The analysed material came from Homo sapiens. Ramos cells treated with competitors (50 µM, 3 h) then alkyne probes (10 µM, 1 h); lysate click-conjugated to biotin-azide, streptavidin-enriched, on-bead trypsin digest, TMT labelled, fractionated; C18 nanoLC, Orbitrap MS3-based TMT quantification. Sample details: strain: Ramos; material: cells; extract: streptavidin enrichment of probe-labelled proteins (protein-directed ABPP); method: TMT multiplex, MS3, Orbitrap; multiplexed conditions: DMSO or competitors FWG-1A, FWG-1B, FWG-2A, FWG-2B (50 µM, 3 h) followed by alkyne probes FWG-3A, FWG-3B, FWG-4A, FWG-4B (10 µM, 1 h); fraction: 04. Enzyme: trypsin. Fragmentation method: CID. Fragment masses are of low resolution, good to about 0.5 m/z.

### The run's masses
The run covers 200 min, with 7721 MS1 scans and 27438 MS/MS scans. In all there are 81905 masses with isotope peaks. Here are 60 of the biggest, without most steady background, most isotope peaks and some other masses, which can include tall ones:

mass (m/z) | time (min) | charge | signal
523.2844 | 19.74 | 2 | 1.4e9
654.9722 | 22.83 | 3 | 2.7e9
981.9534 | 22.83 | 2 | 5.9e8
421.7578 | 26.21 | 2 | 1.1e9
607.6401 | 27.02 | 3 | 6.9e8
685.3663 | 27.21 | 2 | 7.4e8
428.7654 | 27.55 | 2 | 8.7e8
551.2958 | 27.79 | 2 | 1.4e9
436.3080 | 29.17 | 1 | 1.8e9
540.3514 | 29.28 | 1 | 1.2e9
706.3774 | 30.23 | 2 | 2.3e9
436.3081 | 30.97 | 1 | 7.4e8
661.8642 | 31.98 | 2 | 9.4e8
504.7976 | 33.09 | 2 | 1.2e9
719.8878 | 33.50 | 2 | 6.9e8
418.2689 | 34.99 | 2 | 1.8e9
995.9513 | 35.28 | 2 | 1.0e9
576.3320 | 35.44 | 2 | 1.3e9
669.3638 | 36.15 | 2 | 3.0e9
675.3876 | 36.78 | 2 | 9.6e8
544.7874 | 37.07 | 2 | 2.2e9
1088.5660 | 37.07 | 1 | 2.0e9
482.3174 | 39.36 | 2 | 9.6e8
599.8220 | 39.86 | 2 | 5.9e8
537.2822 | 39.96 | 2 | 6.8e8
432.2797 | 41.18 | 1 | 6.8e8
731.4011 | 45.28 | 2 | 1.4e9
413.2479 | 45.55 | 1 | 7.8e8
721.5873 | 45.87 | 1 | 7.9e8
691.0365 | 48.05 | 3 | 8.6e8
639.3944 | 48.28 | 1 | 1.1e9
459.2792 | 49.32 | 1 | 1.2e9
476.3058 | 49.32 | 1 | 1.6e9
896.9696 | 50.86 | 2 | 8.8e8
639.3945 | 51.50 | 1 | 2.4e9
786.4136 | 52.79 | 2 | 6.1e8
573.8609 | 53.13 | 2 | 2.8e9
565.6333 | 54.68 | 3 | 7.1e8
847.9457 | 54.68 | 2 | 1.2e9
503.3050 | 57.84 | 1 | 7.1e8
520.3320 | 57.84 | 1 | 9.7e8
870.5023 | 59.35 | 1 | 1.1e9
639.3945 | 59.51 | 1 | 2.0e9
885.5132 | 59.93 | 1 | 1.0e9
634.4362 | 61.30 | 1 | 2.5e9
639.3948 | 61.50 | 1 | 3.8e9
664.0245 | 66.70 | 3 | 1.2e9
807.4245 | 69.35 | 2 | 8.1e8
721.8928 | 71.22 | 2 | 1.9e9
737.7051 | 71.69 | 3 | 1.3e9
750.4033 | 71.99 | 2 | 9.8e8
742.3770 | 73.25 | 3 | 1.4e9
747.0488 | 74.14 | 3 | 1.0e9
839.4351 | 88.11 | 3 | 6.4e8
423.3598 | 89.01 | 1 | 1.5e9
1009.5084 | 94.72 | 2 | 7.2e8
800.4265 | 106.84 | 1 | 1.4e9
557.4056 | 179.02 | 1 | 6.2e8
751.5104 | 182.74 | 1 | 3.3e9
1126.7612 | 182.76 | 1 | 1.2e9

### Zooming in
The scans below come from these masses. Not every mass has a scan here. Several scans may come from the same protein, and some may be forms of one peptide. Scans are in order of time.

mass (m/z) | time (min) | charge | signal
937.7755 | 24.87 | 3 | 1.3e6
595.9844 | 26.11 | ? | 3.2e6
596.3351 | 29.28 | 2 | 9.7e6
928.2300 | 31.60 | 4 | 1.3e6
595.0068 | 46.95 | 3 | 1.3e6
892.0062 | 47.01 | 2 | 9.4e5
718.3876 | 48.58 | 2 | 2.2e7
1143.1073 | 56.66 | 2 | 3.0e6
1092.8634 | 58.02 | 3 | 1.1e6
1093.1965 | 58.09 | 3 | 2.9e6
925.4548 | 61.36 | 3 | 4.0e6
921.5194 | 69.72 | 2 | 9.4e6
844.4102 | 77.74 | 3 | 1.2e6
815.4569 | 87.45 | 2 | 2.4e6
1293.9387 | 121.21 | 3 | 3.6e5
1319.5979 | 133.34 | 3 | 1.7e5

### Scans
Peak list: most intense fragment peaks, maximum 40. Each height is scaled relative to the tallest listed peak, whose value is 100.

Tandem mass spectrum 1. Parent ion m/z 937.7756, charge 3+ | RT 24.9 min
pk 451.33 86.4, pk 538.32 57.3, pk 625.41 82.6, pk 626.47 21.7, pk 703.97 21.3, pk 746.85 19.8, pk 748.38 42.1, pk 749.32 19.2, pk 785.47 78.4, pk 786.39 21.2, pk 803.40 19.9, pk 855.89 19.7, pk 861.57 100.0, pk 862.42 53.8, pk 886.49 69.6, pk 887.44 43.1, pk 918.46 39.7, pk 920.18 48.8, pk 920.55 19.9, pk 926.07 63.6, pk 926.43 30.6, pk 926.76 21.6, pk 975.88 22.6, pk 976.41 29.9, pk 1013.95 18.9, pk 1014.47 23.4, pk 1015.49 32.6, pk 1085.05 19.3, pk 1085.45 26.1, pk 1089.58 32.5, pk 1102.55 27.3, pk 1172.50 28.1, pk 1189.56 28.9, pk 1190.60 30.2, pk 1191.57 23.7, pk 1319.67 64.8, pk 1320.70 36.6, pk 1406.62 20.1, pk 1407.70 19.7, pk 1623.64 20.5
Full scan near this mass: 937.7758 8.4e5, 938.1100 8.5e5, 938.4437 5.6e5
Peptide call: [TMTpro]-NSNQLGGNTESSESSETC[Carbamidomethyl]SSK[TMTpro] [almost certain]
From: CCR4-NOT transcription complex subunit 10 (CNOT10, Q9H9A5)
Interpreted peaks: 861.57 [b5], 451.33 [y1], 625.41 [y3], 785.47 [y4], 886.49 [y5], 1319.67 [b10], 538.32 [y2], 862.42 [b5 13C], 887.44 [y5 13C], 748.38 [b4], 918.46 [b6], 1320.70 [b10 13C], 1015.49 [y6], 1089.58 [b8], 1190.60 [b9], 976.41 [y16^2], 1189.56 [y8], 1102.55 [y7], 1191.57 [b9 13C], 626.47 [y3 13C], 703.97 [b11^2], 786.39 [y4 13C], 1406.62 [b11], 746.85 [y11^2], 1407.70 [b11 13C], 855.89 [b14^2], 1085.05 [b18-H2O^2], 749.32 [b4 13C], 1013.95 [b17^2]

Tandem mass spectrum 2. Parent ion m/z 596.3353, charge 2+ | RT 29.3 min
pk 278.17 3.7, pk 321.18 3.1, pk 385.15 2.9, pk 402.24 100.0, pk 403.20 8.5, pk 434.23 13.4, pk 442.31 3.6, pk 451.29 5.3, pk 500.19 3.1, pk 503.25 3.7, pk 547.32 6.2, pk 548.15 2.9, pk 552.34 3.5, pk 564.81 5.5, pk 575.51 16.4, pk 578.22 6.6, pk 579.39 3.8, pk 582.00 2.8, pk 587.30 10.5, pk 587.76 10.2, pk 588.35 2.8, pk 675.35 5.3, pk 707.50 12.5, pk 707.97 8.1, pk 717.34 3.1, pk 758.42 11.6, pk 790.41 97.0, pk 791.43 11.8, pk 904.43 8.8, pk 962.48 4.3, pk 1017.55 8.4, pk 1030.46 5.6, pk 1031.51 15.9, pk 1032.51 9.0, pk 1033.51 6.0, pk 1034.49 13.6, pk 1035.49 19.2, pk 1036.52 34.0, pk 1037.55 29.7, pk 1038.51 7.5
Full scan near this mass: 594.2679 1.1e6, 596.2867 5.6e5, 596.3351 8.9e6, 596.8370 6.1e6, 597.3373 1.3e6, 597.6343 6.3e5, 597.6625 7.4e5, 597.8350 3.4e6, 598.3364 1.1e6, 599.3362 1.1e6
Peptide call: [TMTpro]-ELQDGGLR [almost certain]
From: TBC1 domain family member 1 (TBC1D1, Q86TI0)
Interpreted peaks: 402.24 [y4], 790.41 [b4], 434.23 [b1], 791.43 [b4 13C], 758.42 [y7], 587.30 [p-H2O^2], 904.43 [b6], 403.20 [y4 13C], 1017.55 [b7], 547.32 [b2], 675.35 [b3], 500.19 [y5-NH3], 548.15 [b2 13C], 385.15 [y4-NH3]

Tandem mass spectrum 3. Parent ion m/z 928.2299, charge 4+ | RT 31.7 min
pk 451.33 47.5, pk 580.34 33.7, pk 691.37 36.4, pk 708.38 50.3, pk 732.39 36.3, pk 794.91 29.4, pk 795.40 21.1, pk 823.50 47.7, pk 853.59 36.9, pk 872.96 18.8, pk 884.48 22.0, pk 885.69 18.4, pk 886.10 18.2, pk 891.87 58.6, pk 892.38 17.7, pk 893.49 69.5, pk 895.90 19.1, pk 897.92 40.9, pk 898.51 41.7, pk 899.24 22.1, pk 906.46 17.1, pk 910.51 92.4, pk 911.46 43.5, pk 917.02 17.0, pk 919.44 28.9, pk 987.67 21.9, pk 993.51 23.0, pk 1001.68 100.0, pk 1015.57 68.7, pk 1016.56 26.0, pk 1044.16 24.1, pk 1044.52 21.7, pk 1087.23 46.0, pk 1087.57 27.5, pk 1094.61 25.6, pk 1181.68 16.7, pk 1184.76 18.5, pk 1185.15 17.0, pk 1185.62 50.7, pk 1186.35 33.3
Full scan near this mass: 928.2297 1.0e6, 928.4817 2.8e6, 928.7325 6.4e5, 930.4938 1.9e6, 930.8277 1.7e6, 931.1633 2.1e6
Peptide call: [Acetyl]-AADK[TMTpro]PADQGAEK[TMTpro]HEGTGQSSGITDQEK[TMTpro] [highly likely]
From: CCR4-NOT transcription complex subunit 10 (CNOT10, Q9H9A5)
Interpreted peaks: 1001.68 [b24^3], 1015.57 [b7], 891.87 [b21^3], 708.38 [y3], 823.50 [y4], 451.33 [y1], 1087.23 [b26^3], 732.39 [b4], 580.34 [y2], 1016.56 [b7 13C], 1094.61 [y7], 1044.16 [b25^3], 993.51 [y23^3], 899.24 [y20^3], 872.96 [b20^3], 906.46 [y5-H2O], 917.02 [b12^2], 1181.68 [y8]

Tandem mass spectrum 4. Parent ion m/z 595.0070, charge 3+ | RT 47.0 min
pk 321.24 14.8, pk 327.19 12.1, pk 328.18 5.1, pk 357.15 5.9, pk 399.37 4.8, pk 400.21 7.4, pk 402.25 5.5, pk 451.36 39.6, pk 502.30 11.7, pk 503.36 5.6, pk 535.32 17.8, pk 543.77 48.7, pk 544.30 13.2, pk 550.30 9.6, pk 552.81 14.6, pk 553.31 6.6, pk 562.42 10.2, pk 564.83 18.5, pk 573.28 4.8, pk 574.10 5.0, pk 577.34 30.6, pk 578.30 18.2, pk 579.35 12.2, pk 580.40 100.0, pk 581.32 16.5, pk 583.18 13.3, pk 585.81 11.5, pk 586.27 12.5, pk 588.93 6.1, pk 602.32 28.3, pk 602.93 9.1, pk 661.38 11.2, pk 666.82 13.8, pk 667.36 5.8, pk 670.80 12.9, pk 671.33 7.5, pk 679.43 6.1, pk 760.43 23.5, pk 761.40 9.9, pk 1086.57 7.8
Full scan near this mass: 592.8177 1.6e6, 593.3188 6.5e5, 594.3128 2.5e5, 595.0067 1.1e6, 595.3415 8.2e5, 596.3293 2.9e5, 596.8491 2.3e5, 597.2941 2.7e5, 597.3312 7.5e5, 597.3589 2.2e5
Peptide call: [TMTpro]-EQVVNETVEK[TMTpro] [almost certain]
From: Next to BRCA1 gene 1 protein (NBR1, Q14596)
Interpreted peaks: 580.40 [y2], 543.77 [b7-H2O^2], 451.36 [y1], 602.32 [b8^2], 760.43 [b4], 581.32 [y2 13C], 552.81 [b7^2 or y7-H2O^2], 502.30 [b6^2], 661.38 [b3], 562.42 [b2 or y2-H2O], 761.40 [b4 13C], 1086.57 [b7-H2O], 679.43 [y3]

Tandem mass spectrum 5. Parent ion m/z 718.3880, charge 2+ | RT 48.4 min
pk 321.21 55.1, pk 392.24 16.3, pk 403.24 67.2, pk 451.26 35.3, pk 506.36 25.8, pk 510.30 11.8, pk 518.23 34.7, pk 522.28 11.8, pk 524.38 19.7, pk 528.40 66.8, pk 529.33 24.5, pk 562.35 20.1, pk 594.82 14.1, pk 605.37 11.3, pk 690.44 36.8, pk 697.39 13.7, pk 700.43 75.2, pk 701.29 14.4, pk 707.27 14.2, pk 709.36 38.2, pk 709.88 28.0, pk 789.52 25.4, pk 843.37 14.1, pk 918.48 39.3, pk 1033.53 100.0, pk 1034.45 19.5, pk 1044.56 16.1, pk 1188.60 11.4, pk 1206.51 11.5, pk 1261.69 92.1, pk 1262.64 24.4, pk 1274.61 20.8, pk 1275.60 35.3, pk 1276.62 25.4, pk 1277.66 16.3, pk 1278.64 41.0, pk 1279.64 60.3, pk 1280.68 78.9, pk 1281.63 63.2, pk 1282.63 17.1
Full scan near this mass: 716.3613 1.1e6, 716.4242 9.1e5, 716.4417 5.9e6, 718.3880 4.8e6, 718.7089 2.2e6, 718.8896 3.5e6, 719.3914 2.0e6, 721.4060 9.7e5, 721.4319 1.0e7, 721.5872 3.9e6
Peptide call: [TMTpro]-SGLQVEDLDR [almost certain]
From: Folylpolyglutamate synthase, mitochondrial (FPGS, Q05932)
Interpreted peaks: 1033.53 [b7], 1261.69 [b9], 403.24 [y3], 918.48 [b6], 709.36 [p-H2O^2], 690.44 [b4], 518.23 [y4], 789.52 [b5], 1262.64 [b9 13C], 562.35 [b3], 1034.45 [b7 13C], 392.24 [b1], 1044.56 [y9]

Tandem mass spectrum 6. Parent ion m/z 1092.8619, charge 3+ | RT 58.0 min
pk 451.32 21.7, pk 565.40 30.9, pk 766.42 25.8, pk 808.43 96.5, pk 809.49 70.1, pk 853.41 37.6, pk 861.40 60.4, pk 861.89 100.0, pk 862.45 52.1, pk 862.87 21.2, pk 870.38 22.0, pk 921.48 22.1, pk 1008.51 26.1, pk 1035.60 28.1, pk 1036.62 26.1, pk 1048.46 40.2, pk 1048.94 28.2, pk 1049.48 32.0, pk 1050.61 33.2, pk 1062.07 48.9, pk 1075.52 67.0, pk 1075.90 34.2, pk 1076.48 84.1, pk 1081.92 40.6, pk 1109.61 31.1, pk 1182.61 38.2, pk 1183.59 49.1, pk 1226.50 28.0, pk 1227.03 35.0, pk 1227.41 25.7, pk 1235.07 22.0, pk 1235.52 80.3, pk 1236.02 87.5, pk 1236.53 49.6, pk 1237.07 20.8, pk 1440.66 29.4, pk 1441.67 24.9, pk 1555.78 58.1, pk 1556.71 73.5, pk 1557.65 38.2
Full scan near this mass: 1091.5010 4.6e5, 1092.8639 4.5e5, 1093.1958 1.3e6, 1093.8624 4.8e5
Peptide call: [TMTpro]-SSSSLGNATSDEDPNTNIM[Oxidation]NINENK[TMTpro] [almost certain]
From: Cell division cycle-associated protein 2 (CDCA2, Q69YH5)
Interpreted peaks: 861.89 [y12^2], 808.43 [y4], 1235.52 [b21^2], 1555.78 [b13], 1048.46 [b18^2], 1182.61 [y7], 1109.61 [b9], 565.40 [y2], 1440.66 [b12], 1035.60 [y6], 1226.50 [b21-H2O^2 or b21-NH3^2], 1008.51 [b8], 766.42 [b5], 1441.67 [b12 13C], 921.48 [y5], 451.32 [y1]

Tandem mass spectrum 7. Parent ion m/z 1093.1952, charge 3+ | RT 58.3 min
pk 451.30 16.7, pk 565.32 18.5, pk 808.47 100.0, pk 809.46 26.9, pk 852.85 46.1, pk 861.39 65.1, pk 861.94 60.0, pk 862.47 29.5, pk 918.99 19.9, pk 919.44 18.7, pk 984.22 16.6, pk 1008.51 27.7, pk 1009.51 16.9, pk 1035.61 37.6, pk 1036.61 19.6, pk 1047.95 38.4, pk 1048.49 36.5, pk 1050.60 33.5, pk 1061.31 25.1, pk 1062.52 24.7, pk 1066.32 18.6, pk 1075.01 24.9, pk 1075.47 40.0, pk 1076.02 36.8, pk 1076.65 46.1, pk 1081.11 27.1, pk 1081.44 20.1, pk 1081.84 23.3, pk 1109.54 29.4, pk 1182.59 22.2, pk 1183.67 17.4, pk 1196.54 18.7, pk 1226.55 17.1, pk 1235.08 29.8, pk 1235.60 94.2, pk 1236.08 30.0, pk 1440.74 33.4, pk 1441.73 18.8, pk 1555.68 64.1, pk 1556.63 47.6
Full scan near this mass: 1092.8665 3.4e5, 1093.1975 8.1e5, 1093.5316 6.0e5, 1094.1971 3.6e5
Peptide call: [TMTpro]-SSSSLGNATSDEDPNTNIM[Oxidation]NINENK[TMTpro] at M+1 [more likely than not]
From: Cell division cycle-associated protein 2 (CDCA2, Q69YH5), if the peptide is right
Interpreted peaks: 808.47 [y4], 861.39 [y12^2], 1555.68 [b13], 1556.63 [b13 13C], 1047.95 [b18^2], 1035.61 [y6], 1440.74 [b12], 1235.08 [b21^2], 1109.54 [b9], 1008.51 [b8], 809.46 [y4 13C], 1182.59 [y7], 918.99 [y13^2], 1036.61 [y6 13C], 1441.73 [b12 13C], 1196.54 [b10], 565.32 [y2], 1183.67 [y7 13C], 1226.55 [b21-H2O^2 or b21-NH3^2], 1009.51 [b8 13C], 451.30 [y1]

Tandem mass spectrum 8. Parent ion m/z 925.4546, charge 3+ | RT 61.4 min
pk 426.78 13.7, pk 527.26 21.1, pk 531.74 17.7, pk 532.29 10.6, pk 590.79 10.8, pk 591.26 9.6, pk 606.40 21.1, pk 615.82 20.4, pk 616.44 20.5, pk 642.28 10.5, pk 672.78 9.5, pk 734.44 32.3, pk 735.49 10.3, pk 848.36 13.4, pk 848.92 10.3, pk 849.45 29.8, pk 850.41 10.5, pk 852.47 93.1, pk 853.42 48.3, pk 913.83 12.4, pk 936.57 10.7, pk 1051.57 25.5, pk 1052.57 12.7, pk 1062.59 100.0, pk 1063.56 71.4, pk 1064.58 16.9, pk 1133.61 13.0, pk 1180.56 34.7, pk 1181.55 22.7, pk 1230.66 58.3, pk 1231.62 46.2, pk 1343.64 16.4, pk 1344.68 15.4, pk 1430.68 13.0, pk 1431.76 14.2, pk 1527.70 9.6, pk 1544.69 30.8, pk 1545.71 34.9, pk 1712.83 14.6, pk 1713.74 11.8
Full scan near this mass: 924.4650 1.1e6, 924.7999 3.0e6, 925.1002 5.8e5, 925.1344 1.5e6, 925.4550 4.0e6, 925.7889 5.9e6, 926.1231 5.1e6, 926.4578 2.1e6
Peptide call: [TMTpro]-STLQDSDEYSNPAPLPLDQHSR [almost certain]
From: Leupaxin (LPXN, O60711)
Interpreted peaks: 1062.59 [y9], 852.47 [y7], 1063.56 [y9 13C], 1230.66 [y11], 853.42 [y7 13C], 1231.62 [y11 13C], 1545.71 [b11 13C], 1180.56 [b8], 734.44 [b4], 1544.69 [b11], 849.45 [b5], 1051.57 [b7], 1181.55 [b8 13C], 606.40 [b3], 527.26 [y4], 615.82 [y11^2], 531.74 [y9^2], 1343.64 [b9], 1712.83 [b13], 1431.76 [y13], 426.78 [y7^2], 1133.61 [y10], 1430.68 [b10], 1052.57 [b7 13C], 1713.74 [b13 13C], 590.79 [b8^2], 936.57 [b6], 850.41 [b5 13C], 642.28 [y5], 735.49 [b4 13C], 1527.70 [b11-NH3], 672.78 [y12^2]

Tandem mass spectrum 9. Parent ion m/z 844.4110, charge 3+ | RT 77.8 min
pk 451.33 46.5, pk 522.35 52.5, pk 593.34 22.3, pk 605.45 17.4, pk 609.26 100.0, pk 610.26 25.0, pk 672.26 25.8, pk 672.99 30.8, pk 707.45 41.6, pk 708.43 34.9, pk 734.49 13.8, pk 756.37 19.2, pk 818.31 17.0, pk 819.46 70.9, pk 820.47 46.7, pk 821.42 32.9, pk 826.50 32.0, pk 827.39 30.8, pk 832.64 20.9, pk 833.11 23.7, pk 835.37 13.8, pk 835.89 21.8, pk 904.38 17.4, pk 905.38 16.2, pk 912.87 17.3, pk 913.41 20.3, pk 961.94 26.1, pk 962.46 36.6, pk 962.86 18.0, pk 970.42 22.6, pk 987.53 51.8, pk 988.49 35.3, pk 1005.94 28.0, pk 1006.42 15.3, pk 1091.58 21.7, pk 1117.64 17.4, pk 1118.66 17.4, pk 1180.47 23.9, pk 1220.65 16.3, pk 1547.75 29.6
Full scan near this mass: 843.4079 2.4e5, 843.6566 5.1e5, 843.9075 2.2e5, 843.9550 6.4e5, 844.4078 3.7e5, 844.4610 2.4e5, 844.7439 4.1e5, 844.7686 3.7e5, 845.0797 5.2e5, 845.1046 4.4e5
Compared with scan 8, the neutral mass is about 243.13 Da lighter. Recurring here: scan 8's b4 and b8. Moved by the same mass: that scan's y7 to 609.26 (y5 here), y9 to 819.46 (y7 here), y11 to 987.53 (y9 here).
Peptide call: [TMTpro]-STLQDSDEYSNPAPLPLDQH [highly likely]
From: Leupaxin (LPXN, O60711)
Interpreted peaks: 609.26 [y5], 819.46 [y7], 987.53 [y9], 820.47 [y7 13C], 962.46 [b15^2], 988.49 [y9 13C], 672.26 [b9^2], 610.26 [y5 13C], 1180.47 [b8], 833.11 [y15-H2O^2], 970.42 [y9-NH3], 734.49 [b4]

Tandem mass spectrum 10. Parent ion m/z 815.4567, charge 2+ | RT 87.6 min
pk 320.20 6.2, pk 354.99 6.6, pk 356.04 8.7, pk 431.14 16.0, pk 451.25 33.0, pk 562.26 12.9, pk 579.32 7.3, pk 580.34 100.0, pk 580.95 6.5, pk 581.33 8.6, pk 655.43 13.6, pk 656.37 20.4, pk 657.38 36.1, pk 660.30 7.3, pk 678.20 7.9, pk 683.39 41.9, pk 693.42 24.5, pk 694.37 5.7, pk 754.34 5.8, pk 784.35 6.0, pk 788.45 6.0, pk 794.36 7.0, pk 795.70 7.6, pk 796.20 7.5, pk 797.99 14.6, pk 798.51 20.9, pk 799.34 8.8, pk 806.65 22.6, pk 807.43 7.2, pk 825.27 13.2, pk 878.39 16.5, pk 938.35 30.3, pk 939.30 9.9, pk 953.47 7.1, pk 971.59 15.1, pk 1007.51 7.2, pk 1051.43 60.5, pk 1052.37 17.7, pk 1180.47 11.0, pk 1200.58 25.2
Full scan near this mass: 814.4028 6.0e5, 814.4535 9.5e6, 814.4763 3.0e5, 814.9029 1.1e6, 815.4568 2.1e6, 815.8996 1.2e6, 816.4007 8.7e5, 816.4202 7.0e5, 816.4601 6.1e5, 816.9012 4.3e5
Peptide call: [TMTpro]-EEQNFVQK[TMTpro] [more likely than not]
From: C-type lectin domain family 10 member A (CLEC10A, Q8IUN9), if the peptide is right
Interpreted peaks: 1051.43 [b6], 451.25 [y1], 1052.37 [b6 13C], 825.27 [y4], 562.26 [y2-NH3], 678.20 [y3], 579.32 [y2], 660.30 [y3-H2O]

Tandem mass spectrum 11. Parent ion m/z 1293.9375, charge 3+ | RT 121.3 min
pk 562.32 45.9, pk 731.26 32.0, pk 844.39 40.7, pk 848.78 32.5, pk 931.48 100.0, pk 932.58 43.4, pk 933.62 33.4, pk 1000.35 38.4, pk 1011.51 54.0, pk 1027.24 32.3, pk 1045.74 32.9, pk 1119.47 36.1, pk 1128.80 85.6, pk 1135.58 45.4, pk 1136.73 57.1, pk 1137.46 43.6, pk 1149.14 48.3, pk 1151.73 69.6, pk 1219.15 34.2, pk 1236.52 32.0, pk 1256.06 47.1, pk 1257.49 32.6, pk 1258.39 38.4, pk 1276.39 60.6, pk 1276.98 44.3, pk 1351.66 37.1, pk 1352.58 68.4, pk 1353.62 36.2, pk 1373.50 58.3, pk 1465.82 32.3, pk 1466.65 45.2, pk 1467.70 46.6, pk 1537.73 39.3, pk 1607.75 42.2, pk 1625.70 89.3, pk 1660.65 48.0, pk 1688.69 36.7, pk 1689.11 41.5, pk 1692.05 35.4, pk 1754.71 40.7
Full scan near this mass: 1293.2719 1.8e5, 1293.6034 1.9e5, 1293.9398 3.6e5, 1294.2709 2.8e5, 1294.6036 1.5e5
Peptide call: [TMTpro]-EGASPTSSSNEDSAAN[Deamidated]GSAETSALDTGFSLNLSELR at M+2 [less likely] or [TMTpro]-EGASPTSSSN[Deamidated]EDSAANGSAETSALDTGFSLNLSELR at M+2 [less likely]
From: Pro-interleukin-16 (IL16, Q14005), if the peptide is right
Interpreted peaks for the first candidate: 931.48 [y8], 1128.80 [b21^2], 1467.70 [b12 13C], 562.32 [b3], 1135.58 [y10], 1466.65 [b12], 932.58 [y8 13C], 844.39 [y7], 1351.66 [y12], 1119.47 [b21-H2O^2], 731.26 [y6], 1236.52 [y11]

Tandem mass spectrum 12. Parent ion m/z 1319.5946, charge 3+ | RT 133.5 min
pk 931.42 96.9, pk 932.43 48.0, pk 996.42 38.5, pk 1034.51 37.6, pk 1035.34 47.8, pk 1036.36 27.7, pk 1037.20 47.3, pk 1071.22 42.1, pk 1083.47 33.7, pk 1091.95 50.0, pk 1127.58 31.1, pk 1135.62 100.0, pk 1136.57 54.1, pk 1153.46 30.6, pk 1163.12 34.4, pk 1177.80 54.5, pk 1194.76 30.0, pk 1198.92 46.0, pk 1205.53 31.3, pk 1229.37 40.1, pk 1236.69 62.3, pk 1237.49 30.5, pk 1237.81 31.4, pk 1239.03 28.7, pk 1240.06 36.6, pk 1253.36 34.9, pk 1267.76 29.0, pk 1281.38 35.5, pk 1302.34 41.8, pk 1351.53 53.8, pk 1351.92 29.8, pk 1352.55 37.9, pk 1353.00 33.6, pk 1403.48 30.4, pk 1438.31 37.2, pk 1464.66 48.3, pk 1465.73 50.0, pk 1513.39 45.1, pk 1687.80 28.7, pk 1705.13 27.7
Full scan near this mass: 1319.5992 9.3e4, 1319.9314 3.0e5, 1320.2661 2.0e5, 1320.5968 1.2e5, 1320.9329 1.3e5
Peptide call: [TMTpro]-EGAS[Phospho]PTSSSNEDSAANGSAETSALDTGFSLNLSELR [about even] or [TMTpro]-EGASPTSSSNEDS[Phospho]AANGSAETSALDTGFSLNLSELR [less likely] or [TMTpro]-EGASPTS[Phospho]SSNEDSAANGSAETSALDTGFSLNLSELR [less likely] or [TMTpro]-EGASPTSS[Phospho]SNEDSAANGSAETSALDTGFSLNLSELR [less likely]
From: Pro-interleukin-16 (IL16, Q14005), if the peptide is right
Interpreted peaks for the first candidate: 1135.62 [y10], 931.42 [y8], 1236.69 [y11], 1136.57 [y10 13C], 1351.53 [y12], 1091.95 [y21^2], 1465.73 [y13 13C], 1464.66 [y13], 932.43 [y8 13C], 1302.34 [b10], 1034.51 [y20^2], 1237.49 [y11 13C]

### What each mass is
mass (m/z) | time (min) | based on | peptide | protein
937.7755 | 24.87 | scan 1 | [TMTpro]-NSNQLGGNTESSESSETC[Carbamidomethyl]SSK[TMTpro] | CNOT10
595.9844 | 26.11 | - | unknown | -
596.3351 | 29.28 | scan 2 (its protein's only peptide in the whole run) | [TMTpro]-ELQDGGLR | TBC1D1 (rests on one peptide)
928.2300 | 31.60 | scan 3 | [Acetyl]-AADK[TMTpro]PADQGAEK[TMTpro]HEGTGQSSGITDQEK[TMTpro] | CNOT10
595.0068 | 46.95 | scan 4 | [TMTpro]-EQVVNETVEK[TMTpro] | NBR1
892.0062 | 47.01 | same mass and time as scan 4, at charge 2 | [TMTpro]-EQVVNETVEK[TMTpro] | NBR1
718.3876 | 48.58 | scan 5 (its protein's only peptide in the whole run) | [TMTpro]-SGLQVEDLDR | FPGS (rests on one peptide)
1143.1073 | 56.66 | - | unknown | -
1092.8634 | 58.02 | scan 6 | [TMTpro]-SSSSLGNATSDEDPNTNIM[Oxidation]NINENK[TMTpro] | CDCA2
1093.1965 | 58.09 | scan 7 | [TMTpro]-SSSSLGNATSDEDPNTNIM[Oxidation]NINENK[TMTpro] at M+1 (uncertain) | CDCA2, if the peptide is right
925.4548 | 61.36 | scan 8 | [TMTpro]-STLQDSDEYSNPAPLPLDQHSR | LPXN
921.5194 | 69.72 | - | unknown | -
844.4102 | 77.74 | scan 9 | [TMTpro]-STLQDSDEYSNPAPLPLDQH | LPXN
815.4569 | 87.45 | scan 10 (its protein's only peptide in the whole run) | [TMTpro]-EEQNFVQK[TMTpro] (uncertain) | CLEC10A, if the peptide is right (rests on one peptide)
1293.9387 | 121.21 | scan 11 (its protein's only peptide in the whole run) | [TMTpro]-EGASPTSSSNEDSAAN[Deamidated]GSAETSALDTGFSLNLSELR at M+2 (only a guess) | IL16, if the peptide is right (rests on one peptide)
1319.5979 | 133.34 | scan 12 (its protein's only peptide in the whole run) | [TMTpro]-EGAS[Phospho]PTSSSNEDSAANGSAETSALDTGFSLNLSELR (uncertain) | IL16, if the peptide is right (rests on one peptide)

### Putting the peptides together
- Scans 1 and 3: 2 peptides of CCR4-NOT transcription complex subunit 10 (CNOT10, Q9H9A5). These scans cover residues 2-28 and 487-507 of its 744 residues.
- Scans 8 and 9: 2 peptides of Leupaxin (LPXN, O60711). These scans cover residues 14-35 of its 386 residues.